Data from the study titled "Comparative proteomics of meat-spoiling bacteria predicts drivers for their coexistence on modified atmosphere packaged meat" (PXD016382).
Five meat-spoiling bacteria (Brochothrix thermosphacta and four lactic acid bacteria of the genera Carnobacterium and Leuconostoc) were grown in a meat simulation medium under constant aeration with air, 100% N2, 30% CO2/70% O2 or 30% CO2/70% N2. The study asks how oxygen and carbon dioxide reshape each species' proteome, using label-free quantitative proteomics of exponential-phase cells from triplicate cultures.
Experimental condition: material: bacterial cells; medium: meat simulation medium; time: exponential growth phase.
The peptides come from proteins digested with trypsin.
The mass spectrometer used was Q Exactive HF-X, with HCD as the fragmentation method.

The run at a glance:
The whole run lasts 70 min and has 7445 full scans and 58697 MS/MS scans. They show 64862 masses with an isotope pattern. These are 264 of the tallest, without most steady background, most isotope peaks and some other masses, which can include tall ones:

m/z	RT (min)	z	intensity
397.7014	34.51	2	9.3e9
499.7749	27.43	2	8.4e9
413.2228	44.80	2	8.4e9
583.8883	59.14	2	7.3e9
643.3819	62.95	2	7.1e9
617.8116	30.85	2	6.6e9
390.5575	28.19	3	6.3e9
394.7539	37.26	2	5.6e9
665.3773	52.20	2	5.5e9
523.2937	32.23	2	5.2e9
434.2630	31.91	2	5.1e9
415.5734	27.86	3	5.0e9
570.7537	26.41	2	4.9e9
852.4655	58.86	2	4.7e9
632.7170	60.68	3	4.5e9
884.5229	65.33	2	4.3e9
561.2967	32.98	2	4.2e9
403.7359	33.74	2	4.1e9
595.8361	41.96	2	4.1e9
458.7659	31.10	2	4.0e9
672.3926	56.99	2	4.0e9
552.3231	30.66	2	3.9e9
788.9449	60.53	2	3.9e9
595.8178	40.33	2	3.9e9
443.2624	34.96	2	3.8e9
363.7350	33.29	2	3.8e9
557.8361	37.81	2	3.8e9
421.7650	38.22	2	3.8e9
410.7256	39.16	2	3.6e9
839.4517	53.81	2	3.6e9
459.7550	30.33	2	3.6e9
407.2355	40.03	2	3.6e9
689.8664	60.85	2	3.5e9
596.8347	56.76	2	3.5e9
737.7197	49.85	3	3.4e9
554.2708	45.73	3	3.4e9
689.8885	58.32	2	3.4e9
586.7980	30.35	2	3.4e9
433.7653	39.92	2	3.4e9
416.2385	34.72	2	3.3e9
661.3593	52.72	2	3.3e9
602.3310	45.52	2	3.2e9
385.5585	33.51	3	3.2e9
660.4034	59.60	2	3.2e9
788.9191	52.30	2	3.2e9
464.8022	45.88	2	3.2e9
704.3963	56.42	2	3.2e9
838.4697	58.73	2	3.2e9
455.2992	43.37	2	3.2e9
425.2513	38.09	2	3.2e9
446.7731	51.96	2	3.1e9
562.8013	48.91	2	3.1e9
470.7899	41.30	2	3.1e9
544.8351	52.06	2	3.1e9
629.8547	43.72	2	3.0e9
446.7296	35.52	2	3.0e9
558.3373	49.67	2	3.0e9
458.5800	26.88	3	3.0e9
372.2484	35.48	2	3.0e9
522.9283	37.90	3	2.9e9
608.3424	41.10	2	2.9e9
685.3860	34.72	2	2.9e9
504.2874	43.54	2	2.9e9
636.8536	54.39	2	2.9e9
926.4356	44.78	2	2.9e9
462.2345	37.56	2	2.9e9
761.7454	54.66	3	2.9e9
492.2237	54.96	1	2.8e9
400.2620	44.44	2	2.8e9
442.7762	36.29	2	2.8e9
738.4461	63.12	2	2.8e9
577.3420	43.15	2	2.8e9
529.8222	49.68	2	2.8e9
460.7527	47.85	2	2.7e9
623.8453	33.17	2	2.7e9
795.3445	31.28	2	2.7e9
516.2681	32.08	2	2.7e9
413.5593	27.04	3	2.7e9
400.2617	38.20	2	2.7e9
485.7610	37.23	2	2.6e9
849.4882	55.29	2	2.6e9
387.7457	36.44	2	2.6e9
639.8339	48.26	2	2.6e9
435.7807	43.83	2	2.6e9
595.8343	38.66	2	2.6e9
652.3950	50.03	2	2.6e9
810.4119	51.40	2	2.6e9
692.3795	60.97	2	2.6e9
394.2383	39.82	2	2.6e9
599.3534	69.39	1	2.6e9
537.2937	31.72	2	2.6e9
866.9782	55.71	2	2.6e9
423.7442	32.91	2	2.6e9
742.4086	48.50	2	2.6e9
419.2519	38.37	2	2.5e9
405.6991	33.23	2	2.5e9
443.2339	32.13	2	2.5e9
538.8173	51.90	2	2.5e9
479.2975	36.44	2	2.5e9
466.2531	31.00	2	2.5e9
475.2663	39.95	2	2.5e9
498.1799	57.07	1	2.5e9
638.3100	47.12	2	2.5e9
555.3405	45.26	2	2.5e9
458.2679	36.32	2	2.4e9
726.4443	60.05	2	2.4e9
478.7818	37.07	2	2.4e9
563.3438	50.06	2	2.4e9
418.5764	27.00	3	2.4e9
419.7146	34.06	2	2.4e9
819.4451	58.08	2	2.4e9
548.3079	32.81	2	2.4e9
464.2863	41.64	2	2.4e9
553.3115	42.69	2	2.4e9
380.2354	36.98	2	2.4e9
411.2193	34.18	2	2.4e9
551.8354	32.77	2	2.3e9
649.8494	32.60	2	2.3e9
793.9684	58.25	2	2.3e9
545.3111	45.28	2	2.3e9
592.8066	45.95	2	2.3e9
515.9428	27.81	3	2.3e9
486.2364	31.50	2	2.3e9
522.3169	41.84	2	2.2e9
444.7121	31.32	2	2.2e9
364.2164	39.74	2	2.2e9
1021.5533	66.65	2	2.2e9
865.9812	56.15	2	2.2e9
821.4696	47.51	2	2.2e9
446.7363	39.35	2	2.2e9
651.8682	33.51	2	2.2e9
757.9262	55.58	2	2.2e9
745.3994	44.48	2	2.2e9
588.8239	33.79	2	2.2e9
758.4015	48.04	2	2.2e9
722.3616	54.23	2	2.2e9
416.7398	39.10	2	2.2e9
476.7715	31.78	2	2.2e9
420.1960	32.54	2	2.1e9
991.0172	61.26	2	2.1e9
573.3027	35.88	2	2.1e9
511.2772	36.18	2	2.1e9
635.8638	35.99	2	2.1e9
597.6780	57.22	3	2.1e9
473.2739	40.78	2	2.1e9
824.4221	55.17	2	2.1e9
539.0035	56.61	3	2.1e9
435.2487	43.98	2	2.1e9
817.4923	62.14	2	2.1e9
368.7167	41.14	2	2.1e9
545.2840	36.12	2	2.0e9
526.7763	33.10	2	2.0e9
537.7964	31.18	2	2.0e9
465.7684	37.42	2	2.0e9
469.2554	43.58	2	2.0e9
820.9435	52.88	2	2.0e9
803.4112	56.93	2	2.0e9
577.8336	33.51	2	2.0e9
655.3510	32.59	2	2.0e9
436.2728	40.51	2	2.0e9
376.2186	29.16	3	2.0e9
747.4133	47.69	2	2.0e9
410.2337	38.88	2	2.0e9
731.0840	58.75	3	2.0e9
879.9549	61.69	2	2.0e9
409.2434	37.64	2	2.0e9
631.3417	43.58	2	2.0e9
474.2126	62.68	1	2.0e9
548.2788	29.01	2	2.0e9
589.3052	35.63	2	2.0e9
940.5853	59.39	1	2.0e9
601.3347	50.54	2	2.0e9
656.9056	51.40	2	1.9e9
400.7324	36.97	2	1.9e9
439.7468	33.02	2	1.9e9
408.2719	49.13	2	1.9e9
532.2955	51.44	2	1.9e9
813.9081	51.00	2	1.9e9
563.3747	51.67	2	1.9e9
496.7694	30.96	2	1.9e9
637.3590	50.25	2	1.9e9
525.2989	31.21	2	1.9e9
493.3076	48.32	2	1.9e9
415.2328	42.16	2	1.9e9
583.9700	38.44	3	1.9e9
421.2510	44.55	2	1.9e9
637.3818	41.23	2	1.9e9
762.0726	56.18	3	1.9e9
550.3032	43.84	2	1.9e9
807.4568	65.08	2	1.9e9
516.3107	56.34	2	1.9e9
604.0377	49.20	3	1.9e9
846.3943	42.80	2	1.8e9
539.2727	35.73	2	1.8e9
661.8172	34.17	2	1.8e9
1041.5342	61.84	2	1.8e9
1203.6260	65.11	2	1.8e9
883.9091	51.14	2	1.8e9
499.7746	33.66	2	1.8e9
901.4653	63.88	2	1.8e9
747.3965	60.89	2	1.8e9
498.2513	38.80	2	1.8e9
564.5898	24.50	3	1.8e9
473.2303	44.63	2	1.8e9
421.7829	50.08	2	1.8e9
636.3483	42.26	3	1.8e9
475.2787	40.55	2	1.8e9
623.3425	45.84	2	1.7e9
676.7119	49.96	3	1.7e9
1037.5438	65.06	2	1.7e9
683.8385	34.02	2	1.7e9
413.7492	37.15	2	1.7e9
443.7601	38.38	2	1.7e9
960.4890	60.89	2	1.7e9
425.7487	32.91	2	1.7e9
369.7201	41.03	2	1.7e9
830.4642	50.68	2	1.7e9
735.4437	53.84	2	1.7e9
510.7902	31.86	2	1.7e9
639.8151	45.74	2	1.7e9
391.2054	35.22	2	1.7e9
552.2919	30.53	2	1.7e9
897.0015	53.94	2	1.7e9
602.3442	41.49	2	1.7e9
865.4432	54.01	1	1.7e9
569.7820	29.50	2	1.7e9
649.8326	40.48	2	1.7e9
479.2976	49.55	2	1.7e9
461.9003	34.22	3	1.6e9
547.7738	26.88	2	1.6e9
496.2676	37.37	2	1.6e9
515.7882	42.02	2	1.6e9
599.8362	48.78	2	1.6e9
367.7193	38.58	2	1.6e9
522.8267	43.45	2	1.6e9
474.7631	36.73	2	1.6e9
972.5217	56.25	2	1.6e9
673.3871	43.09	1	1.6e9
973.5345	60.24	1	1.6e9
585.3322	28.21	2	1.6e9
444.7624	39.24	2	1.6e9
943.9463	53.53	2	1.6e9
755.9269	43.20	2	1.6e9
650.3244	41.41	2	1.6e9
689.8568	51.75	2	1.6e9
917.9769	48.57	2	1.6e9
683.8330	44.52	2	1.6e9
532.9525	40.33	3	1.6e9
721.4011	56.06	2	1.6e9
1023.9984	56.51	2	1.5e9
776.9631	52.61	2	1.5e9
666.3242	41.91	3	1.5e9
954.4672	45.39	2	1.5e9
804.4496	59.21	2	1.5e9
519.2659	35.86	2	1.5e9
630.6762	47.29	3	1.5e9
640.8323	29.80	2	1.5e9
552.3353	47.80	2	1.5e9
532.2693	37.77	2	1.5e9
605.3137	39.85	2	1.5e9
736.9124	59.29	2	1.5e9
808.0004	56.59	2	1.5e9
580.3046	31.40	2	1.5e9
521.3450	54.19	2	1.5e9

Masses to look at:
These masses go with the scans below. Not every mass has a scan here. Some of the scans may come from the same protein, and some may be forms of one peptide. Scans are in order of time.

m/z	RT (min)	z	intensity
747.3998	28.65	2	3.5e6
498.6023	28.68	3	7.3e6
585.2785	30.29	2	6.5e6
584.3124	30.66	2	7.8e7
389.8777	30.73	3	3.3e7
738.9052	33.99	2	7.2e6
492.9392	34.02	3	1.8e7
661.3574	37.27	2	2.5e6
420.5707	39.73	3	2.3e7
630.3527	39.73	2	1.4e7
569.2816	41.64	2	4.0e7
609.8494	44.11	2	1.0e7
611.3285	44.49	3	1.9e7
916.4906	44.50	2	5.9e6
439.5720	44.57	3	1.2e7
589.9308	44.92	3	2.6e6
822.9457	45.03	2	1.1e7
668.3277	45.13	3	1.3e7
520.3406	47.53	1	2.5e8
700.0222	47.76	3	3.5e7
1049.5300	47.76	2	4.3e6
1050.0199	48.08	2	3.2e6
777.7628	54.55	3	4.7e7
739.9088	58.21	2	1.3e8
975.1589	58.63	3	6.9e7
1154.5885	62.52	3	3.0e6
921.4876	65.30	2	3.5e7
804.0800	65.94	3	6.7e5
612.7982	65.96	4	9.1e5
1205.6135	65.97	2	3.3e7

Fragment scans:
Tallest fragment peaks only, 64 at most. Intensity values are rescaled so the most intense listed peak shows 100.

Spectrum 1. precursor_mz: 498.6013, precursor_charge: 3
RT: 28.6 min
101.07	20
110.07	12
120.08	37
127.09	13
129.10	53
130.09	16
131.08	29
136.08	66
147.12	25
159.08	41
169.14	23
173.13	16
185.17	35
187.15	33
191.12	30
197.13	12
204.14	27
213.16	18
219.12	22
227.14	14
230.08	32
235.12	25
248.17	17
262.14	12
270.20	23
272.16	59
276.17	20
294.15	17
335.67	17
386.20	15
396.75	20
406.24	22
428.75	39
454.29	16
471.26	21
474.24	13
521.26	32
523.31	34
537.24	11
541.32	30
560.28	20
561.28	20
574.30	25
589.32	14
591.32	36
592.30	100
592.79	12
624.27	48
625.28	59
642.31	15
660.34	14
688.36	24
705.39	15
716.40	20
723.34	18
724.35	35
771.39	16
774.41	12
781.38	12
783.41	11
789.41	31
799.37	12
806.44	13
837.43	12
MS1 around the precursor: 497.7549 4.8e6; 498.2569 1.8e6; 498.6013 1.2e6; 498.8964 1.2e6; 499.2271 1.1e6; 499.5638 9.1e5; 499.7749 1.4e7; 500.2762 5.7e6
Labelled peaks: 147.12 [y1+ +K], 248.17 [y2+ +T], 406.24 [y4+ +GT], 521.26 [y5+ +N[Deamidated]], 592.30 [y6+ +A], 705.39 [y7+ +I], 806.44 [y8+ +T], 270.20 [b2+ +RI], 454.29 [b4+ +PS], 541.32 [b5+ +S], 688.36 [b6+ +M[Oxidation]], 789.41 [b7+ +T], 129.10 [y1-H2O+], 130.09 [y1-NH3+], 660.34 [y13-H2O++], 127.09 [b2-NH3++], 523.31 [b5-H2O+], 335.67 [b6-H2O++], 771.39 [b7-H2O+], 386.20 [b7-H2O++]
Sequence: RIPSSM[Oxidation]TIAN[Deamidated]GTTK
Posterior probability: 0.99
From: asparagine synthase (glutamine-hydrolyzing) (asnB, A0A1D2LRT6)

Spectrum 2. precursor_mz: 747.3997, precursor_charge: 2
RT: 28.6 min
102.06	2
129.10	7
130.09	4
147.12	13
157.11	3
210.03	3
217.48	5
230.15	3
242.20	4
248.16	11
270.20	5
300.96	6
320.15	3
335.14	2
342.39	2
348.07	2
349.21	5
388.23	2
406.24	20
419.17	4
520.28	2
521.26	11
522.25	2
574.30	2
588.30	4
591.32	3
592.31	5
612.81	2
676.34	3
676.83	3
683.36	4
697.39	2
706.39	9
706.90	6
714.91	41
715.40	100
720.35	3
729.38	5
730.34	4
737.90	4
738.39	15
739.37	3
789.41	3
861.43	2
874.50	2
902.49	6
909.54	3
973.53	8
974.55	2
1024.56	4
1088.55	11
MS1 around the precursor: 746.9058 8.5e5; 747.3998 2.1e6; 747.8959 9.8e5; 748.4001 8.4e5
The same neutral mass as scan 1, in a different charge state and at about the same time. Shared peaks include that scan's b2+, y1+, y2+, y4+, y5+ and y6+.
Labelled peaks: 147.12 [y1+ +K], 248.16 [y2+ +T], 349.21 [y3+ +T], 406.24 [y4+ +G], 521.26 [y5+ +N[Deamidated]], 592.31 [y6+ +A], 612.81 [y12++], 270.20 [b2+ +RI], 902.49 [b8+], 973.53 [b9+ +A], 1088.55 [b10+ +N[Deamidated]], 129.10 [y1-H2O+], 130.09 [y1-NH3+], 230.15 [y2-H2O+], 388.23 [y4-H2O+], 789.41 [y8-NH3+], 1024.56 [b10-CH4SO+], 242.20 [a2+], 715.40 [precursor-CH4SO++], 738.39 [precursor-H2O++]
Sequence: RIPSSM[Oxidation]TIAN[Deamidated]GTTK
Posterior probability: 0.98
From: asparagine synthase (glutamine-hydrolyzing) (asnB, A0A1D2LRT6)

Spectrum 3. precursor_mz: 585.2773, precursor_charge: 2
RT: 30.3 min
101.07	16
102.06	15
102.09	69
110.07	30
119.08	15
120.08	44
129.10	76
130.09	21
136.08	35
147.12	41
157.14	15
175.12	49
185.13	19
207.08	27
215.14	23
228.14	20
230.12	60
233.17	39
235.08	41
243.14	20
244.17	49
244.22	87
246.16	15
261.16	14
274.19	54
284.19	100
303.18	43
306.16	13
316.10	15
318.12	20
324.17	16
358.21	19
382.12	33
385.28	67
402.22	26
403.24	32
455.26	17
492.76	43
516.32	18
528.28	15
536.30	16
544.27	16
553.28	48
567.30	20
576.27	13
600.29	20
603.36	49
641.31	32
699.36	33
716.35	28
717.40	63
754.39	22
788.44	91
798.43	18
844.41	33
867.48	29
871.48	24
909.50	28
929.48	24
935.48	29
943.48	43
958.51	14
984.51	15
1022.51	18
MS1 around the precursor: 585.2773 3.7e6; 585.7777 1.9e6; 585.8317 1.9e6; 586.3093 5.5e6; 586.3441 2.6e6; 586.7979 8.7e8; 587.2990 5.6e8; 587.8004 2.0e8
Labelled peaks: 175.12 [y1+ +R], 274.19 [y2+ +V], 403.24 [y3+ +E], 516.32 [y4+ +L], 603.36 [y5+ +S], 717.40 [y6+ +N], 788.44 [y7+ +A], 935.48 [y8+ +M[Oxidation]], 1022.51 [y9+ +S], 235.08 [b2+ +M[Oxidation]S], 382.12 [b3+ +M[Oxidation]], 871.48 [y8-CH4SO+], 958.51 [y9-CH4SO+], 318.12 [b3-CH4SO+], 207.08 [a2+], 553.28 [precursor-CH4SO++], 576.27 [precursor-H2O++], 102.06 [immonium E]
Sequence: M[Oxidation]SM[Oxidation]ANSLEVR
Posterior probability: 0.99
From: asparagine synthase (glutamine-hydrolyzing) (asnB, A0A1D2LRT6)

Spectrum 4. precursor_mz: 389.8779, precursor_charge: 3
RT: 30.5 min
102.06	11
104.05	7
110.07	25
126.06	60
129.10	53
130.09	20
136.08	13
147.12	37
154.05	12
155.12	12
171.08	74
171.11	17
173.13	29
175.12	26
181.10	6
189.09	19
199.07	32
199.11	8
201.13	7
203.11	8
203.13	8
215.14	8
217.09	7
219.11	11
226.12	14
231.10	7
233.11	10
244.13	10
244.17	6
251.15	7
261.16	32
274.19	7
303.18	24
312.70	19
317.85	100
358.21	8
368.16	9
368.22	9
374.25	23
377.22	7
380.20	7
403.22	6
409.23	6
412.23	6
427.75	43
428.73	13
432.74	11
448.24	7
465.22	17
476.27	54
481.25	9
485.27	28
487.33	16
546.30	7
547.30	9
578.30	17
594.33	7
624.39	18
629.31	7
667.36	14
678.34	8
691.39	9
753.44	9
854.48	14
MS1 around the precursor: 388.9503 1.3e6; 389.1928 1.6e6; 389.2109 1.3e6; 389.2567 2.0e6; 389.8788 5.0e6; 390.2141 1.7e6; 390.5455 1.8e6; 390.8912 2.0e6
Labelled peaks: 147.12 [y1+ +K], 261.16 [y2+ +N], 374.25 [y3+ +I], 487.33 [y4+ +L], 244.17 [y4++], 624.39 [y5+ +H], 312.70 [y5++], 753.44 [y6+ +E], 377.22 [y6++], 854.48 [y7+ +T], 427.75 [y7++], 476.27 [y8++ +P], 317.85 [y8+++], 217.09 [b2+ +ES], 129.10 [y1-H2O+], 130.09 [y1-NH3+], 244.13 [y2-NH3+], 368.22 [y6-H2O++], 199.07 [b2-H2O+], 102.06 [a1+], 189.09 [a2+], 368.16 [internal TEH], 380.20 [internal EHL], 465.22 [internal PTEH], 481.25 [internal TEHL], 578.30 [internal PTEHL], 691.39 [internal PTEHLI], 110.07 [immonium H]
Sequence: ESPTEHLINK
Posterior probability: 0.99
From: asparagine synthase (glutamine-hydrolyzing) (asnB, A0A1D2LRT6)

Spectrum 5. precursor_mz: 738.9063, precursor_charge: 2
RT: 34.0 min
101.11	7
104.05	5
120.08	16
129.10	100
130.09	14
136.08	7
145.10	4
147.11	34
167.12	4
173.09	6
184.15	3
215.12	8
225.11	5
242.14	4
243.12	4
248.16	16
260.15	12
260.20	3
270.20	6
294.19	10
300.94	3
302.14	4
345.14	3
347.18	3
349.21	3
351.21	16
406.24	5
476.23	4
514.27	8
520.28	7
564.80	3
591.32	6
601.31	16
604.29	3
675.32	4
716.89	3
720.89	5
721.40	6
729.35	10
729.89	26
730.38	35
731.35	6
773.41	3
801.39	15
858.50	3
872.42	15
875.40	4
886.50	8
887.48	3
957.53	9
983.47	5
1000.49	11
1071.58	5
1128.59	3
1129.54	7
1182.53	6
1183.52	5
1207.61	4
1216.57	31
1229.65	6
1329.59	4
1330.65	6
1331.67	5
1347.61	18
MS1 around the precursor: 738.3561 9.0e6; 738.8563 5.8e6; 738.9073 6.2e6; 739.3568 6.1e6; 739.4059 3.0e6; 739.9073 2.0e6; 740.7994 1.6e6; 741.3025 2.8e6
Relative to scan 1, this peptide measures about 16.98 Da lighter. Shared peaks include that scan's b2+, y1+, y2+ and y4+.
Labelled peaks: 147.11 [y1+ +K], 248.16 [y2+ +T], 349.21 [y3+ +T], 406.24 [y4+ +G], 520.28 [y5+ +N], 591.32 [y6+ +A], 1207.61 [y12+], 270.20 [b2+ +RI], 773.41 [b7+], 886.50 [b8+ +I], 957.53 [b9+ +A], 1071.58 [b10+ +N], 1128.59 [b11+ +G], 564.80 [b11++], 1229.65 [b12+ +T], 129.10 [y1-H2O+], 130.09 [y1-NH3+], 858.50 [a8+], 729.89 [precursor-H2O++], 101.11 [immonium K], 104.05 [immonium M]
Sequence: RIPSSMTIANGTTK
Posterior probability: 0.99
From: asparagine synthase (glutamine-hydrolyzing) (asnB, A0A1D2LRT6)

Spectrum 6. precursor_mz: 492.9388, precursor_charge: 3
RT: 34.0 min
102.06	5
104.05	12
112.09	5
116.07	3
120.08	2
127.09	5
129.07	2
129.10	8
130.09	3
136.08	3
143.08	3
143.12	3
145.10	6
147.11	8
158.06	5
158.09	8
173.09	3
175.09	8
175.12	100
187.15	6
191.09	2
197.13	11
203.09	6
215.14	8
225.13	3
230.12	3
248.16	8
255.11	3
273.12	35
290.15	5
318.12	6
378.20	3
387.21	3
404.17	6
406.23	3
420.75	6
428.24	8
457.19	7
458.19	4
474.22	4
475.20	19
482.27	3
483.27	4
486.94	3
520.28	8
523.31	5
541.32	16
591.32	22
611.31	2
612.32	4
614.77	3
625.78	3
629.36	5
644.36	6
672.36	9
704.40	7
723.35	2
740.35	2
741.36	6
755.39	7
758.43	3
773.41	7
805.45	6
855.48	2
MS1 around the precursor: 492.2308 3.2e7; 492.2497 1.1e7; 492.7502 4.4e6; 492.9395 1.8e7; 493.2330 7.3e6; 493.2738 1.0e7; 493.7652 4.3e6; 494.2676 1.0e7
Same neutral mass as scan 5, in a different charge state and at about the same time. Shared peaks include scan 5's b7+, y1+, y2+, y4+, y5+ and y6+.
Labelled peaks: 147.11 [y1+ +K], 248.16 [y2+ +T], 406.23 [y4+ +GT], 520.28 [y5+ +N], 591.32 [y6+ +A], 704.40 [y7+ +I], 805.45 [y8+ +T], 541.32 [b5+], 672.36 [b6+ +M], 773.41 [b7+ +T], 387.21 [b7++], 129.10 [y1-H2O+], 130.09 [y1-NH3+], 116.07 [y2-NH3++], 127.09 [b2-NH3++], 175.12 [b3-H2O++], 523.31 [b5-H2O+], 755.39 [b7-H2O+], 378.20 [b7-H2O++], 644.36 [a6+], 486.94 [precursor-H2O+++], 187.15 [internal TI-CO], 197.13 [internal TI-H2O], 215.14 [internal TI], 255.11 [internal NGT-H2O], 273.12 [internal NGT], 104.05 [immonium M], 112.09 [immonium R-NH3]
Sequence: RIPSSMTIANGTTK
Posterior probability: 0.99
From: asparagine synthase (glutamine-hydrolyzing) (asnB, A0A1D2LRT6)

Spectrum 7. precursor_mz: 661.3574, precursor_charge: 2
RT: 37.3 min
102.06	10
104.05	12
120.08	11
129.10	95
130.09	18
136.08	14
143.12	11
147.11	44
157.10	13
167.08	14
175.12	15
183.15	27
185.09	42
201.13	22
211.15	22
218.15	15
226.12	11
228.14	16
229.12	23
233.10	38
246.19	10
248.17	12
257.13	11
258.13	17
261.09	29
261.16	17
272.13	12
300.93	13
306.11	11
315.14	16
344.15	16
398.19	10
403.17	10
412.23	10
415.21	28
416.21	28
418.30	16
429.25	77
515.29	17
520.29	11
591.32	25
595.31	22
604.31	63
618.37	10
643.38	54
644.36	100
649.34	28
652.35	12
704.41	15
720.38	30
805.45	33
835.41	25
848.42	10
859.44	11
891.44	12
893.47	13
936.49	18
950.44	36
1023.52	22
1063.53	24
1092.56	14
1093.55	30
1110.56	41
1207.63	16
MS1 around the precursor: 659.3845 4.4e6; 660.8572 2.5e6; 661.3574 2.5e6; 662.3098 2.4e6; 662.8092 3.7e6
Labelled peaks: 147.11 [y1+ +K], 248.17 [y2+ +T], 520.29 [y5+ +NGT], 591.32 [y6+ +A], 704.41 [y7+ +I], 805.45 [y8+ +T], 936.49 [y9+ +M], 1023.52 [y10+ +S], 1110.56 [y11+ +S], 1207.63 [y12+ +P], 604.31 [y12++], 211.15 [b2+ +IP], 129.10 [y1-H2O+], 130.09 [y1-NH3+], 1092.56 [y11-H2O+], 1093.55 [y11-NH3+], 595.31 [y12-H2O++], 183.15 [a2+], 652.35 [precursor-NH3++], 272.13 [internal PSS], 306.11 [internal SSM], 403.17 [internal PSSM], 104.05 [immonium M]
Sequence: IPSSMTIANGTTK picked at isotope +1
Posterior probability: 0.99
From: asparagine synthase (glutamine-hydrolyzing) (asnB, A0A1D2LRT6)

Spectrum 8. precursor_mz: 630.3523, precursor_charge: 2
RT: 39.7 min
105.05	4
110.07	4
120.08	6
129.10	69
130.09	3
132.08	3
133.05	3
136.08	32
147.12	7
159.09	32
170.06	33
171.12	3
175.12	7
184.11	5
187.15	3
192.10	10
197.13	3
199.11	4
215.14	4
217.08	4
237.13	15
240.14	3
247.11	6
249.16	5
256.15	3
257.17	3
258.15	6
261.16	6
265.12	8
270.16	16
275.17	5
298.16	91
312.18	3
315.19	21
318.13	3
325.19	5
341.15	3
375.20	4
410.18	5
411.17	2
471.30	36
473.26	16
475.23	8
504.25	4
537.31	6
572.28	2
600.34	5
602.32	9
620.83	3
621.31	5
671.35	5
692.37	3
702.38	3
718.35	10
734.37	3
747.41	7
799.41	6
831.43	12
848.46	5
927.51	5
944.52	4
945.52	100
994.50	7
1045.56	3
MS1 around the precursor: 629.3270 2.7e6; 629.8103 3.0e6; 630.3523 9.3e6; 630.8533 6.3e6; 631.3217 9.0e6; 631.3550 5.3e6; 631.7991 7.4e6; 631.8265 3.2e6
Labelled peaks: 147.12 [y1+ +K], 275.17 [y2+ +Q], 471.30 [y4+ +PV], 600.34 [y5+ +E], 747.41 [y6+ +F], 848.46 [y7+ +T], 945.52 [y8+ +P], 473.26 [y8++], 537.31 [y9++ +K], 315.19 [b2+ +WK], 129.10 [y1-H2O+], 130.09 [y1-NH3+], 257.17 [y2-H2O+], 258.15 [y2-NH3+], 831.43 [y7-NH3+], 927.51 [y8-H2O+], 298.16 [b2-NH3+], 171.12 [internal PT-CO], 197.13 [internal PV], 199.11 [internal PT], 325.19 [internal PVQ], 475.23 [internal PTFE], 572.28 [internal PTFEP], 671.35 [internal PTFEPV], 120.08 [immonium F], 159.09 [immonium W]
Sequence: WKPTFEPVQK
Posterior probability: 0.99
From: asparagine synthase (glutamine-hydrolyzing) (asnB, A0A1D2LRT6)

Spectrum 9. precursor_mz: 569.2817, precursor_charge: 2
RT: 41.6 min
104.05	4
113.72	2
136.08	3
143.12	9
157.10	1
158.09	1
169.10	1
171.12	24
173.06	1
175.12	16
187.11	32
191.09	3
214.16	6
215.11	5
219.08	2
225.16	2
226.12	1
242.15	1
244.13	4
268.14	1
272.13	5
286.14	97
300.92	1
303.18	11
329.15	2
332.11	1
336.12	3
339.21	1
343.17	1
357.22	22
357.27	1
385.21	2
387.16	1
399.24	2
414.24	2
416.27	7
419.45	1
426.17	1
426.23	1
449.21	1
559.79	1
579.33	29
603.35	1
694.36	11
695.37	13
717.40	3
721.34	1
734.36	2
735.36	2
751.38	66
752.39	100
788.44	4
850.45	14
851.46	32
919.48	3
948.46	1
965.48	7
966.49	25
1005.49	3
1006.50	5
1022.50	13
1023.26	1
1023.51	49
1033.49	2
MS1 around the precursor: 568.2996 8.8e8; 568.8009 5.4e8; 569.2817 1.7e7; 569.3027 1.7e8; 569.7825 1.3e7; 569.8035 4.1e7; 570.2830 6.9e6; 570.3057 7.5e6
Against scan 3, the neutral mass is about 31.99 Da lighter. The peaks in common include that scan's y1+, y5+, y6+ and y7+.
Labelled peaks: 175.12 [y1+ +R], 603.35 [y5+], 717.40 [y6+ +N], 788.44 [y7+ +A], 919.48 [y8+ +M], 1006.50 [y9+ +S], 219.08 [b2+ +MS], 158.09 [y1-NH3+], 332.11 [b3-H2O+], 191.09 [a2+], 104.05 [immonium M]
Sequence: MSMANSLEVR
Posterior probability: 0.90
From: asparagine synthase (glutamine-hydrolyzing) (asnB, A0A1D2LRT6)
Apparently also in the isolation window: LGDVGDYIQR, 2+, precursor 568.30. Ions: 171.12 [b2+], 286.14 [b3+], 303.18 [y2+], 385.21 [b4+], 416.27 [y3+], 579.33 [y4+], 694.36 [y5+], 751.38 [y6+], 850.45 [y7+], 965.48 [y8+], 1022.50 [y9+]

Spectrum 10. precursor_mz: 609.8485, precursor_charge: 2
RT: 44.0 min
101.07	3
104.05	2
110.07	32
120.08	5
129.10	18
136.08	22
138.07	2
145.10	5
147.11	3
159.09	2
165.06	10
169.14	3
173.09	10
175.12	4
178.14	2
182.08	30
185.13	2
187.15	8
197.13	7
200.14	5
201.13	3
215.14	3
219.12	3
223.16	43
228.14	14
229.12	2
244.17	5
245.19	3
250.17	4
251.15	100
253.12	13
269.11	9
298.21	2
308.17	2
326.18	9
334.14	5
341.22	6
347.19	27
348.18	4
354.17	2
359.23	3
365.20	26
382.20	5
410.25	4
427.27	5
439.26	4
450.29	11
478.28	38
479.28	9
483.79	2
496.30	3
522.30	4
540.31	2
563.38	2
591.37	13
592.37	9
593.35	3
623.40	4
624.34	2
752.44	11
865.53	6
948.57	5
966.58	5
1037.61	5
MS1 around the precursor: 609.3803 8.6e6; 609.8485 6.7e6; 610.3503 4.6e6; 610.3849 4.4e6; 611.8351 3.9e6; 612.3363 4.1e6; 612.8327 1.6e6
Labelled peaks: 182.08 [y1+ +Y], 253.12 [y2+ +A], 354.17 [y3+ +T], 427.27 [b4+], 623.40 [b6+ +PV], 752.44 [b7+ +E], 865.53 [b8+ +I], 966.58 [b9+ +T], 483.79 [b9++], 1037.61 [b10+ +A], 410.25 [b4-NH3+], 948.57 [b9-H2O+], 101.07 [immonium Q], 136.08 [immonium Y]
Sequence: KIGQPVEITAY
Posterior probability: 0.99
From: asparagine synthase (glutamine-hydrolyzing) (asnB, A0A1D2LRT6)

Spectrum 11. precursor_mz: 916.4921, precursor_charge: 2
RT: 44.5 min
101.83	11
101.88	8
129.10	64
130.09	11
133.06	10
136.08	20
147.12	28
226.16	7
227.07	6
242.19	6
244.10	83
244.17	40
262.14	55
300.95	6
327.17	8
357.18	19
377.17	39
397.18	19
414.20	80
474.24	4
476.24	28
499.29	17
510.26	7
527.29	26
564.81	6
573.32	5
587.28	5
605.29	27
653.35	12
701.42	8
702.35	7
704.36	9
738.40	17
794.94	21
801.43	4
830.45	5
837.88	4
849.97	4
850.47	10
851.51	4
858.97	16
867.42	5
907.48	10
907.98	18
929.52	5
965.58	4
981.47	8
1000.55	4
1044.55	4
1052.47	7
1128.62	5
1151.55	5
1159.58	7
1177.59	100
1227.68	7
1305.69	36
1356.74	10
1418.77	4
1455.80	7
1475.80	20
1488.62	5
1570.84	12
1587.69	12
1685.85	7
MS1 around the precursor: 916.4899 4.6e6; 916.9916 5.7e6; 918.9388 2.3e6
Labelled peaks: 147.12 [y1+ +K], 262.14 [y2+ +D], 377.17 [y3+ +D], 476.24 [y4+ +V], 605.29 [y5+ +E], 704.36 [y6+ +V], 867.42 [y7+ +Y], 981.47 [y8+ +N], 1177.59 [y10+ +PV], 1305.69 [y11+ +K], 653.35 [y11++], 1418.77 [y12+ +I], 1475.80 [y13+ +G], 738.40 [y13++], 794.94 [y14++ +I], 858.97 [y15++ +Q], 244.10 [b2+ +DQ], 357.18 [b3+ +I], 414.20 [b4+ +G], 527.29 [b5+ +I], 851.51 [b8+ +KPV], 1128.62 [b10+ +NY], 564.81 [b10++], 1227.68 [b11+ +V], 1356.74 [b12+ +E], 1455.80 [b13+ +V], 1570.84 [b14+ +D], 129.10 [y1-H2O+], 130.09 [y1-NH3+], 587.28 [y5-H2O+], 1159.58 [y10-H2O+], 849.97 [y15-H2O++], 850.47 [y15-NH3++], 227.07 [b2-NH3+], 397.18 [b4-NH3+], 510.26 [b5-NH3+], 499.29 [a5+], 907.48 [precursor-H2O++], 907.98 [precursor-NH3++], 226.16 [internal KP], 242.19 [internal IK], 474.24 [internal PVNY], 702.35 [internal PVNYVE], 136.08 [immonium Y]
Sequence: DQIGIKPVNYVEVDDK
Posterior probability: 0.99
From: asparagine synthase (glutamine-hydrolyzing) (asnB, A0A1D2LRT6)

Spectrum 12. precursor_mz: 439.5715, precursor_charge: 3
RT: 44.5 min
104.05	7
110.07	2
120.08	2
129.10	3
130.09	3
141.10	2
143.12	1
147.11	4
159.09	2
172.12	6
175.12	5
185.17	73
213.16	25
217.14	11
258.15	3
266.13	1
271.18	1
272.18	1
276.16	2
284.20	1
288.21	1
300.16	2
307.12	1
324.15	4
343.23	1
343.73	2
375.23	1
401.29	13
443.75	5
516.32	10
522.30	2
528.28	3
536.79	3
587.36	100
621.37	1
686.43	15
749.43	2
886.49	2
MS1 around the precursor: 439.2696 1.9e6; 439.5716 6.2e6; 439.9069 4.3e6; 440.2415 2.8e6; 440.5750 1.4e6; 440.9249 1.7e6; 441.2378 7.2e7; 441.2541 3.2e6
Labelled peaks: 147.11 [y1+ +K], 276.16 [y2+ +E], 375.23 [y3+ +V], 522.30 [y4+ +F], 621.37 [y5+ +V], 749.43 [y6+ +Q], 886.49 [y7+ +H], 443.75 [y7++], 536.79 [y8++ +W], 129.10 [y1-H2O+], 130.09 [y1-NH3+], 258.15 [y2-H2O+], 528.28 [y8-NH3++], 217.14 [a2+], 104.05 [immonium M], 110.07 [immonium H], 120.08 [immonium F], 159.09 [immonium W]
Sequence: MIWHQVFVEK
Posterior probability: 0.99
From: asparagine synthase (glutamine-hydrolyzing) (asnB, A0A1D2LRT6)

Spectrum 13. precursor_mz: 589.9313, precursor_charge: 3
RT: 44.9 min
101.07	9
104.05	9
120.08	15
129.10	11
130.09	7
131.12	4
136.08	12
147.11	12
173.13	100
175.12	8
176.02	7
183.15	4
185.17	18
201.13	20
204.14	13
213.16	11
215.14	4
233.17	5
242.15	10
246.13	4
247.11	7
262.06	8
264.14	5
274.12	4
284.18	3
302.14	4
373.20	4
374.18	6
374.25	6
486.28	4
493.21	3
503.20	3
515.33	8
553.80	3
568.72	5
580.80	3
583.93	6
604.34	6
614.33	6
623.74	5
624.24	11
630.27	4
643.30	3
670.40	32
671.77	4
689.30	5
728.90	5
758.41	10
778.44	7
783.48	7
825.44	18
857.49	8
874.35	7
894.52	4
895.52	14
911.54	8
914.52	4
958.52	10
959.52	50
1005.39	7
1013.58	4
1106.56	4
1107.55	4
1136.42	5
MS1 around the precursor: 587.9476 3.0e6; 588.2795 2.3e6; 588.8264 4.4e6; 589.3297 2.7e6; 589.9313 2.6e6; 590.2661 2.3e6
Labelled peaks: 147.11 [y1+ +K], 493.21 [y4+ +C[Carbamidomethyl]AD], 247.11 [y4++], 630.27 [y5+ +H], 874.35 [y7+ +ED], 1005.39 [y8+ +M], 503.20 [y8++], 1136.42 [y9+ +M], 568.72 [y9++], 689.30 [y11++ +LQ], 129.10 [y1-H2O+], 130.09 [y1-NH3+], 623.74 [y10-H2O++], 624.24 [y10-NH3++], 274.12 [b2-H2O+], 373.20 [b3-H2O+], 374.18 [b3-NH3+], 486.28 [b4-H2O+], 614.33 [b5-H2O+], 101.07 [a1+], 264.14 [a2+], 583.93 [precursor-H2O+++], 104.05 [immonium M], 136.08 [immonium Y]
Sequence: QYVLQMMEDHC[Carbamidomethyl]ADK
Posterior probability: 0.99
From: asparagine synthase (glutamine-hydrolyzing) (asnB, A0A1D2LRT6)

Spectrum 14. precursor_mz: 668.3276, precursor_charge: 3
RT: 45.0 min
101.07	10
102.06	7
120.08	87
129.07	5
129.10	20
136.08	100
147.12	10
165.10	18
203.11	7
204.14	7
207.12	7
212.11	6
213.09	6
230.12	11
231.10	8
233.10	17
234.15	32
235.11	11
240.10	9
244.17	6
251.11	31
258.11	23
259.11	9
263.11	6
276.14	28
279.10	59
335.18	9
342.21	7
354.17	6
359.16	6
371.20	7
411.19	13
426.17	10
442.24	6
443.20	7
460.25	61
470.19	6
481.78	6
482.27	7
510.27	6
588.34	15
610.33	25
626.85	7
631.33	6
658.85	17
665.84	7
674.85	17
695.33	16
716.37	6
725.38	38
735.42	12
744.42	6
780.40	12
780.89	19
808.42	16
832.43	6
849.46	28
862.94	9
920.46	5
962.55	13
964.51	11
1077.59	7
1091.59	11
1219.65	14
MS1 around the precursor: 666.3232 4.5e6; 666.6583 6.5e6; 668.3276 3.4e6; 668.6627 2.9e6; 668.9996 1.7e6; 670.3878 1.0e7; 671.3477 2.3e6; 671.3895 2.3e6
Labelled peaks: 147.12 [y1+ +K], 234.15 [y2+ +S], 460.25 [y4+ +PE], 588.34 [y5+ +K], 735.42 [y6+ +F], 849.46 [y7+ +N], 962.55 [y8+ +I], 481.78 [y8++], 1091.59 [y9+ +E], 1219.65 [y11+ +GA], 610.33 [y11++], 674.85 [y12++ +E], 725.38 [y13++ +T], 862.94 [y15++ +FQ], 920.46 [y16++ +D], 279.10 [b2+ +YD], 426.17 [b3+ +F], 129.10 [y1-H2O+], 442.24 [y4-H2O+], 832.43 [y7-NH3+], 665.84 [y12-H2O++], 716.37 [y13-H2O++], 780.40 [y14-H2O++], 780.89 [y14-NH3++], 251.11 [a2+], 129.07 [internal GA], 203.11 [internal TE-CO], 212.11 [internal QT-H2O], 213.09 [internal TE-H2O], 230.12 [internal QT], 231.10 [internal TE], 235.11 [internal DF-CO], 263.11 [internal DF], 276.14 [internal FQ], 359.16 [internal QTE], 101.07 [immonium Q], 102.06 [immonium E], 120.08 [immonium F], 136.08 [immonium Y]
Sequence: YDFQTEGAEINFKPESK
Posterior probability: 0.99
From: asparagine synthase (glutamine-hydrolyzing) (asnB, A0A1D2LRT6)
Apparently also in the isolation window: QEIGVIGMGVM[Oxidation]GK, 2+, precursor 667.85. Ions: 204.14 [y2+], 258.11 [b2+], 371.20 [b3+], 695.33 [y7+], 808.42 [y8+], 964.51 [y10+], 1077.59 [y11+]

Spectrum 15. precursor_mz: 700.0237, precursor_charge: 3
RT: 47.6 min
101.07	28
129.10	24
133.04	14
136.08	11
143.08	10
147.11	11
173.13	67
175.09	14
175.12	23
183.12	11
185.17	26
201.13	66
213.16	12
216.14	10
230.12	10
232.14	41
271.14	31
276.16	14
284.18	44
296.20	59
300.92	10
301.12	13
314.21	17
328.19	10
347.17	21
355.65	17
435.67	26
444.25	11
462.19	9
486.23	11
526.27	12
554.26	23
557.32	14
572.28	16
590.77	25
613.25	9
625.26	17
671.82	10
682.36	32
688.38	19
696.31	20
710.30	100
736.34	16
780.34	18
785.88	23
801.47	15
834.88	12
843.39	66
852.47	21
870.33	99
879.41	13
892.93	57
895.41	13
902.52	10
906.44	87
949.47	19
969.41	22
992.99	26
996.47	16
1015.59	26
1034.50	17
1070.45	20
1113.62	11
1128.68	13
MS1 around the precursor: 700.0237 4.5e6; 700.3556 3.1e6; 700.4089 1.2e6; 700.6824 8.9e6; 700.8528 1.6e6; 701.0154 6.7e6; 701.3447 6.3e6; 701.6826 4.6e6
Labelled peaks: 175.12 [y1+ +R], 232.14 [y2+ +G], 347.17 [y3+ +D], 625.26 [y5+ +YD], 696.31 [y6+ +A], 906.44 [y8+ +PL], 1034.50 [y9+ +Q], 671.82 [y12++ +NGH], 736.34 [y13++ +E], 785.88 [y14++ +V], 843.39 [y15++ +D], 892.93 [y16++ +V], 949.47 [y17++ +I], 992.99 [y18++ +S], 201.13 [b2+ +LS], 314.21 [b3+ +I], 834.88 [y15-NH3++], 183.12 [b2-H2O+], 296.20 [b3-H2O+], 173.13 [a2+], 185.17 [internal IV-CO], 213.16 [internal IV], 301.12 [internal ENG], 328.19 [internal IVD], 101.07 [immonium Q], 136.08 [immonium Y]
Sequence: LSIVDVENGHQPLAYDDGR
Posterior probability: 0.99
From: asparagine synthase (glutamine-hydrolyzing) (asnB, A0A1D2LRT6)

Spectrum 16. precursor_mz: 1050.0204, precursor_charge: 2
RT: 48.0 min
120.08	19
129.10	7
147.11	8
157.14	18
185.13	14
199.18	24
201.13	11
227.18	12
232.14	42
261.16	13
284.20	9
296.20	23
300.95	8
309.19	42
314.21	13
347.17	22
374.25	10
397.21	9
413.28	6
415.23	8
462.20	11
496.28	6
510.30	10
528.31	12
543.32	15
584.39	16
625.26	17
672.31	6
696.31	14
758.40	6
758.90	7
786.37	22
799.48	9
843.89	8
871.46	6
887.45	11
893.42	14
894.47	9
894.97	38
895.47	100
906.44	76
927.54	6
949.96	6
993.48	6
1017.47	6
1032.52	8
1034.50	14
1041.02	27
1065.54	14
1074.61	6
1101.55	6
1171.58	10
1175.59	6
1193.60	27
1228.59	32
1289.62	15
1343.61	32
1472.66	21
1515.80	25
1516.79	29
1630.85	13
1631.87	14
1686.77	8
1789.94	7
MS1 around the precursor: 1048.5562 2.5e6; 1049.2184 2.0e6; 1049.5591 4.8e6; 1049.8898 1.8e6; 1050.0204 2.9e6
Compared with scan 15, the neutral mass is about 0.98 Da heavier. Recurring here: scan 15's b2+, b3+, y2+, y3+, y5+, y6+, y8+ and y9+. Shifted by that mass, divided by the ion's charge: scan 15's y12++ to 672.31, y14++ to 786.37, y15++ to 843.89, y16++ to 893.42, y17++ to 949.96.
Labelled peaks: 232.14 [y2+ +GR], 347.17 [y3+ +D], 462.20 [y4+ +D], 625.26 [y5+ +Y], 696.31 [y6+ +A], 906.44 [y8+ +PL], 1034.50 [y9+ +Q], 1171.58 [y10+ +H], 1228.59 [y11+ +G], 1343.61 [y12+ +N[Deamidated]], 672.31 [y12++], 1472.66 [y13+ +E], 786.37 [y14++ +V], 1686.77 [y15+ +D], 843.89 [y15++], 893.42 [y16++ +V], 949.96 [y17++ +I], 993.48 [y18++ +S], 201.13 [b2+ +LS], 314.21 [b3+ +I], 413.28 [b4+ +V], 528.31 [b5+ +D], 1065.54 [b10+], 1193.60 [b11+ +Q], 1017.47 [y9-NH3+], 296.20 [b3-H2O+], 510.30 [b5-H2O+], 1175.59 [b11-H2O+], 1041.02 [precursor-H2O++], 157.14 [internal LA-CO], 185.13 [internal LA], 415.23 [internal SIVD]
Sequence: LSIVDVEN[Deamidated]GHQPLAYDDGR
Posterior probability: 0.99
From: asparagine synthase (glutamine-hydrolyzing) (asnB, A0A1D2LRT6)

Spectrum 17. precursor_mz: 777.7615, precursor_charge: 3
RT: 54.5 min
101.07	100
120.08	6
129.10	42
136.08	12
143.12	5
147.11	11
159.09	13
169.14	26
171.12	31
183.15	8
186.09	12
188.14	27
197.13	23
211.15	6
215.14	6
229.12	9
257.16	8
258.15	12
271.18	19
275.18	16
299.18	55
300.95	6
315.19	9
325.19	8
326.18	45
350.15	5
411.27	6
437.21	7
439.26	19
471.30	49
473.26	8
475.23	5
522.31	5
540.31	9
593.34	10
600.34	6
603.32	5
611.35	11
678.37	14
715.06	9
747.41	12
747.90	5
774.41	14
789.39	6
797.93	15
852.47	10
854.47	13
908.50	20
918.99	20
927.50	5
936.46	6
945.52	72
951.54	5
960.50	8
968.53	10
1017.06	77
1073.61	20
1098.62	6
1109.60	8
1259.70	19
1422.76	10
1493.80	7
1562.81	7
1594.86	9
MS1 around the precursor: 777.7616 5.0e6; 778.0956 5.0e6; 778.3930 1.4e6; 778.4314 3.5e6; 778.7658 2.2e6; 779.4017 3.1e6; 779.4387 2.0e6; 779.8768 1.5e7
Compared with scan 8, this peptide measures about 1071.57 Da heavier. Shared peaks include that scan's y1+, y2+, y4+, y5+, y6+, y8+ and y8++.
Labelled peaks: 147.11 [y1+ +K], 275.18 [y2+ +Q], 471.30 [y4+ +PV], 600.34 [y5+ +E], 747.41 [y6+ +F], 945.52 [y8+ +PT], 473.26 [y8++], 1073.61 [y9+ +K], 1259.70 [y10+ +W], 1422.76 [y11+ +Y], 1493.80 [y12+ +A], 1594.86 [y13+ +T], 797.93 [y13++], 854.47 [y14++ +I], 918.99 [y15++ +E], 968.53 [y16++ +V], 1017.06 [y17++ +P], 678.37 [y17+++], 1109.60 [y19++ +GQ], 171.12 [b2+ +IG], 299.18 [b3+ +Q], 129.10 [y1-H2O+], 257.16 [y2-H2O+], 258.15 [y2-NH3+], 927.50 [y8-H2O+], 143.12 [a2+], 271.18 [a3+], 169.14 [internal PV-CO], 186.09 [internal GQ], 197.13 [internal PV], 215.14 [internal IT], 229.12 [internal VE], 315.19 [internal WK], 325.19 [internal QPV], 326.18 [internal PVE], 350.15 [internal YW], 439.26 [internal PVEI], 475.23 [internal PTFE], 540.31 [internal PVEIT], 611.35 [internal PVEITA], 101.07 [immonium Q], 120.08 [immonium F], 136.08 [immonium Y], 159.09 [immonium W]
Sequence: IGQPVEITAYWKPTFEPVQK
Posterior probability: 0.99
From: asparagine synthase (glutamine-hydrolyzing) (asnB, A0A1D2LRT6)

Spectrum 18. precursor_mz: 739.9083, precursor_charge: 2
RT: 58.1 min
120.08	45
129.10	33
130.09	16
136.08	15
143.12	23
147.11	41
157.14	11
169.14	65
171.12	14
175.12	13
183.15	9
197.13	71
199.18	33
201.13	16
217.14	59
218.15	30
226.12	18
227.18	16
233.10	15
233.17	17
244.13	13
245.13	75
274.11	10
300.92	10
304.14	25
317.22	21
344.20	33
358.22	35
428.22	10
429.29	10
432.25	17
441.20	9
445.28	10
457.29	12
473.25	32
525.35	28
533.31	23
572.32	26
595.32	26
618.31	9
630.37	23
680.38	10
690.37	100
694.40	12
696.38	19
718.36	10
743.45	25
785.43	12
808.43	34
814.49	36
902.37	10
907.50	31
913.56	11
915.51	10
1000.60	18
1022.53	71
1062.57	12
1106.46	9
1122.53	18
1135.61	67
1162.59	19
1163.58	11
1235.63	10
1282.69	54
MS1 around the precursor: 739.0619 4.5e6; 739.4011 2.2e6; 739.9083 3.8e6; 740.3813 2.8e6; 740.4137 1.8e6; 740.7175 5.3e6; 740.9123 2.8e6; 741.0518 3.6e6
Labelled peaks: 147.11 [y1+ +K], 218.15 [y2+ +A], 317.22 [y3+ +V], 432.25 [y4+ +D], 595.32 [y5+ +Y], 808.43 [y7+ +NV], 907.50 [y8+ +V], 1022.53 [y9+ +D], 1135.61 [y10+ +L], 1282.69 [y11+ +F], 690.37 [y12++ +P], 197.13 [b2+ +VP], 344.20 [b3+ +F], 457.29 [b4+ +L], 572.32 [b5+ +D], 785.43 [b7+ +VN], 1162.59 [b10+ +VYD], 129.10 [y1-H2O+], 130.09 [y1-NH3+], 201.13 [y2-NH3+], 169.14 [a2+], 429.29 [a4+], 143.12 [internal VA-CO], 171.12 [internal VA], 217.14 [internal PF-CO], 245.13 [internal PF], 358.22 [internal PFL], 428.22 [internal DVNV], 473.25 [internal PFLD], 120.08 [immonium F], 136.08 [immonium Y]
Sequence: VPFLDVNVYDVAK
Posterior probability: 0.99
From: asparagine synthase (glutamine-hydrolyzing) (asnB, A0A1D2LRT6)
Apparently also in the isolation window: SGETEDSTIADISVALNAGQIK, 3+, precursor 740.38. Ions: 274.11 [b3+], 445.28 [y4+], 630.37 [y6+], 743.45 [y7+], 814.49 [y8+], 913.56 [y9+], 1000.60 [y10+], 1106.46 [b11+]

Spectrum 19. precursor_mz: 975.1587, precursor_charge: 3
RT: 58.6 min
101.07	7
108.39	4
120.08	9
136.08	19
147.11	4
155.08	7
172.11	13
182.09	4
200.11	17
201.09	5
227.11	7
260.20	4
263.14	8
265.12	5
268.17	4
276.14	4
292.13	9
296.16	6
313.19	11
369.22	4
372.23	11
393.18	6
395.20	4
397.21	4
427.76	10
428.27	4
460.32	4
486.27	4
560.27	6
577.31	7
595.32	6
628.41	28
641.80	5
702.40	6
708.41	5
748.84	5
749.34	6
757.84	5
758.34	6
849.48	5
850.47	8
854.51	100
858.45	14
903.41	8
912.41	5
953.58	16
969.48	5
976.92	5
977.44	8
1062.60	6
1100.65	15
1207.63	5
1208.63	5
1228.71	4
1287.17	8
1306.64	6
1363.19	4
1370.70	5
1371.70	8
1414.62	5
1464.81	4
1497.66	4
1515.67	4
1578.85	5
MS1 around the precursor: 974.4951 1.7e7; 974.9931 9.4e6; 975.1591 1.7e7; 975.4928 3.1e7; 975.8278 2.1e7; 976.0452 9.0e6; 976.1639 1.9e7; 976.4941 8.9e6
Labelled peaks: 147.11 [y1+ +K], 260.20 [y2+ +I], 460.32 [y4+ +SI], 628.41 [y6+ +PA], 854.51 [y8+ +PE], 427.76 [y8++], 953.58 [y9+ +V], 1100.65 [y10+ +F], 1228.71 [y11+ +Q], 200.11 [b2+ +QA], 313.19 [b3+ +I], 912.41 [b15++], 182.09 [b2-H2O+], 296.16 [b3-NH3+], 560.27 [b10-H2O++], 641.80 [b11-H2O++], 1414.62 [b12-NH3+], 1515.67 [b13-NH3+], 757.84 [b13-H2O++], 758.34 [b13-NH3++], 903.41 [b15-H2O++], 977.44 [b16-NH3++], 101.07 [a1+], 172.11 [a2+], 969.48 [precursor-NH3+++], 227.11 [internal PE], 265.12 [internal TY], 276.14 [internal QF], 292.13 [internal YQ], 369.22 [internal PASI], 393.18 [internal TYQ], 395.20 [internal PEPA], 595.32 [internal PEPASI], 120.08 [immonium F], 136.08 [immonium Y]
Sequence: QAIDDESLQHYMTYQFVPEPASIIK
Posterior probability: 0.90
From: asparagine synthase (glutamine-hydrolyzing) (asnB, A0A1D2LRT6)

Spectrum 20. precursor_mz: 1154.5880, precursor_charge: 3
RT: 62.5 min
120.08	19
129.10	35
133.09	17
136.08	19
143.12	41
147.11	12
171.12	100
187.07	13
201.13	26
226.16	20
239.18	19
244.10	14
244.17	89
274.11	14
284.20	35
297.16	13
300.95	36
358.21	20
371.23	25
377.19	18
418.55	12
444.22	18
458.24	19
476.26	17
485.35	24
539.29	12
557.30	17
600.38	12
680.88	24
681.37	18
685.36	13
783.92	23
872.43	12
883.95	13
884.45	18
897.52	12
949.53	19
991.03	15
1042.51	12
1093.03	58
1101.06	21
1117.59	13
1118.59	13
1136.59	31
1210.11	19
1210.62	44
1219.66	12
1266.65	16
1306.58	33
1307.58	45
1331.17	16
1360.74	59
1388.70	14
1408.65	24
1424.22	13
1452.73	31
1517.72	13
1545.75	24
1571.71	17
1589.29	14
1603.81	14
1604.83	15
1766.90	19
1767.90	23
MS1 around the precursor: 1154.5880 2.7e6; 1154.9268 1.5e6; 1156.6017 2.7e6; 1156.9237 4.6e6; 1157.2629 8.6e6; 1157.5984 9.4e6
Labelled peaks: 147.11 [y1+ +K], 244.17 [y2+ +P], 485.35 [y4+ +KI], 600.38 [y5+ +D], 949.53 [y8+ +AMF], 1360.74 [y12+], 680.88 [y12++], 1603.81 [y14+ +NE], 1766.90 [y15+ +Y], 883.95 [y15++], 991.03 [y17++ +TI], 1101.06 [y19++ +GY], 1136.59 [y20++ +A], 1210.11 [y21++ +F], 1266.65 [y22++ +L], 1331.17 [y23++ +E], 1388.70 [y24++ +D], 1424.22 [y25++ +A], 1452.73 [y26++ +G], 1545.75 [y28++ +GE], 1589.29 [y29++ +S], 171.12 [b2+ +VA], 284.20 [b3+ +L], 371.23 [b4+ +S], 557.30 [b6+ +GE], 685.36 [b8+ +GA], 1042.51 [b11+ +DEL], 129.10 [y1-H2O+], 226.16 [y2-H2O+], 539.29 [b6-H2O+], 143.12 [a2+], 187.07 [internal GE], 201.13 [internal LS], 244.10 [internal NE], 274.11 [internal SGE], 120.08 [immonium F], 136.08 [immonium Y], 884.45 [y15++ iso1], 1210.62 [y21++ iso1], 1604.83 [y14+ iso1], 1767.90 [y15+ iso1]
Sequence: VALSGEGADELFAGYTIYNEPNSLAMFDKIPK picked at isotope +1
Posterior probability: 0.99
From: asparagine synthase (glutamine-hydrolyzing) (asnB, A0A1D2LRT6)

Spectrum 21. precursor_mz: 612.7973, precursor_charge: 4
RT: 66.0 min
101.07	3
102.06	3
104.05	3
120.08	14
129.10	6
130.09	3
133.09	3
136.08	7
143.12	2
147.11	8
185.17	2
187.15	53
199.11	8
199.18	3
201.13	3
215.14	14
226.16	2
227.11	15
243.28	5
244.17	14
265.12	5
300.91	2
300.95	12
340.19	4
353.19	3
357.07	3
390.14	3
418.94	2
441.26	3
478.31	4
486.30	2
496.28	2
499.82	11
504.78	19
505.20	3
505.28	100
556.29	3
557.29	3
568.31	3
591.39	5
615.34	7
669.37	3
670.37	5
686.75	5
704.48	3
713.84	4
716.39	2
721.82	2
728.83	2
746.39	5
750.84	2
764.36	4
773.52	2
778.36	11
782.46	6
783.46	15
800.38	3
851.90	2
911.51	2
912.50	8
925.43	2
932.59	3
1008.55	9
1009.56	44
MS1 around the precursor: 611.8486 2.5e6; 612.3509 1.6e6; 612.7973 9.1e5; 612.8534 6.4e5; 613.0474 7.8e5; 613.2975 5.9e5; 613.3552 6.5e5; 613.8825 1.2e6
Labelled peaks: 147.11 [y1+ +K], 244.17 [y2+ +P], 486.30 [y4+ +EL], 615.34 [y5+ +E], 746.39 [y6+ +M], 750.84 [y12++], 800.38 [y13++ +V], 925.43 [y15++ +SY], 129.10 [y1-H2O+], 130.09 [y1-NH3+], 226.16 [y2-H2O+], 143.12 [a2+], 102.06 [immonium E], 104.05 [immonium M], 120.08 [immonium F], 136.08 [immonium Y]
Sequence: LGVNNTSYVITPEEFMEELPK, carrying a calcium ion in place of two protons (+37.947 Da) at an undetermined site
Posterior probability: 0.40
From: asparagine synthase (glutamine-hydrolyzing) (asnB, A0A1D2LRT6), if the peptide is right

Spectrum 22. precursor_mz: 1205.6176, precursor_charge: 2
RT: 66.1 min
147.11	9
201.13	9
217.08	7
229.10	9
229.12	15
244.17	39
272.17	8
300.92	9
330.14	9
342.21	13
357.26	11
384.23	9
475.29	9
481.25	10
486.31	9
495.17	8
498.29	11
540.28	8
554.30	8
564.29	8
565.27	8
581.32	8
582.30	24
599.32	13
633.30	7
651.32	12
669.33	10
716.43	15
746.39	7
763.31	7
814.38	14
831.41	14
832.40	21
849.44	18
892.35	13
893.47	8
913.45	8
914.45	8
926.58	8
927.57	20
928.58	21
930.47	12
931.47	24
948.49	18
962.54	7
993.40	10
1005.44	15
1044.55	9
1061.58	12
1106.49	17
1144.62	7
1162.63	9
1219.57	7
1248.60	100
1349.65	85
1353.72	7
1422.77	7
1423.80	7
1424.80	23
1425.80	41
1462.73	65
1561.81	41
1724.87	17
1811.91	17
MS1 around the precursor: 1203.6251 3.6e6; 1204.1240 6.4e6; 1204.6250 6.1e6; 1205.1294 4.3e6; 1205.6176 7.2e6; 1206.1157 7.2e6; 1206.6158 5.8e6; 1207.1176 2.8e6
Labelled peaks: 147.11 [y1+ +K], 244.17 [y2+ +P], 357.26 [y3+ +L], 746.39 [y6+ +MEE], 1248.60 [y10+], 1349.65 [y11+ +T], 1462.73 [y12+ +I], 1561.81 [y13+ +V], 1724.87 [y14+ +Y], 1811.91 [y15+ +S], 384.23 [b4+], 599.32 [b6+ +NT], 948.49 [b9+ +SYV], 1061.58 [b10+ +I], 1162.63 [b11+ +T], 481.25 [b5-NH3+], 581.32 [b6-H2O+], 582.30 [b6-NH3+], 669.33 [b7-NH3+], 831.41 [b8-H2O+], 832.40 [b8-NH3+], 930.47 [b9-H2O+], 931.47 [b9-NH3+], 1044.55 [b10-NH3+], 1144.62 [b11-H2O+], 229.10 [internal NN], 330.14 [internal NNT], 763.31 [internal PEEFME]
Sequence: LGVNNTSYVITPEEFMEELPK
Posterior probability: 0.99
From: asparagine synthase (glutamine-hydrolyzing) (asnB, A0A1D2LRT6)

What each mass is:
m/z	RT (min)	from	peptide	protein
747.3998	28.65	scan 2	RIPSSM[Oxidation]TIAN[Deamidated]GTTK	asnB
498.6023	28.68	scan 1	RIPSSM[Oxidation]TIAN[Deamidated]GTTK	asnB
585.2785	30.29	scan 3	M[Oxidation]SM[Oxidation]ANSLEVR	asnB
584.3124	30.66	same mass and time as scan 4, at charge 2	ESPTEHLINK	asnB
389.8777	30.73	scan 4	ESPTEHLINK	asnB
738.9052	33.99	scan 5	RIPSSMTIANGTTK	asnB
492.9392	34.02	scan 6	RIPSSMTIANGTTK	asnB
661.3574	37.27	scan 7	IPSSMTIANGTTK picked at isotope +1	asnB
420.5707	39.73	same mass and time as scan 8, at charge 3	WKPTFEPVQK	asnB
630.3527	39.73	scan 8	WKPTFEPVQK	asnB
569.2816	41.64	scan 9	MSMANSLEVR	asnB
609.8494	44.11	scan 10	KIGQPVEITAY	asnB
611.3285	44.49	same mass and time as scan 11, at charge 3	DQIGIKPVNYVEVDDK	asnB
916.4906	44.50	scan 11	DQIGIKPVNYVEVDDK	asnB
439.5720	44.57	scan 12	MIWHQVFVEK	asnB
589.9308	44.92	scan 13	QYVLQMMEDHC[Carbamidomethyl]ADK	asnB
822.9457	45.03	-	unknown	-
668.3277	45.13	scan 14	YDFQTEGAEINFKPESK	asnB
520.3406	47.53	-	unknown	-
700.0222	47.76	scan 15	LSIVDVENGHQPLAYDDGR	asnB
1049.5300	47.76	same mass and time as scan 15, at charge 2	LSIVDVENGHQPLAYDDGR	asnB
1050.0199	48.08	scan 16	LSIVDVEN[Deamidated]GHQPLAYDDGR	asnB
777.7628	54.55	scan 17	IGQPVEITAYWKPTFEPVQK	asnB
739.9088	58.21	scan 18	VPFLDVNVYDVAK	asnB
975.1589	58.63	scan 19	QAIDDESLQHYMTYQFVPEPASIIK	asnB
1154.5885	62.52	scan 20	VALSGEGADELFAGYTIYNEPNSLAMFDKIPK picked at isotope +1	asnB
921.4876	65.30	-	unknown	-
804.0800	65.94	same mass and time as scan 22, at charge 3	LGVNNTSYVITPEEFMEELPK	asnB
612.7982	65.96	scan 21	LGVNNTSYVITPEEFMEELPK, carrying a calcium ion in place of two protons (+37.947 Da) at an undetermined site (only a guess)	asnB, if the peptide is right
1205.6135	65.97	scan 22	LGVNNTSYVITPEEFMEELPK	asnB

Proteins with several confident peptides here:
- Scans 1, 2, 3, 4, 5, 6, 7, 8, 9, 10, 11, 12, 13, 14, 15, 16, 17, 18, 19, 20 and 22: 16 peptides of asparagine synthase (glutamine-hydrolyzing) (asnB, A0A1D2LRT6). These scans cover residues 53-71, 142-157, 174-198, 212-232, 308-328, 358-389, 488-524, 569-592, 606-615 and 617-633 of its 633 residues. Scan 21 may belong here too.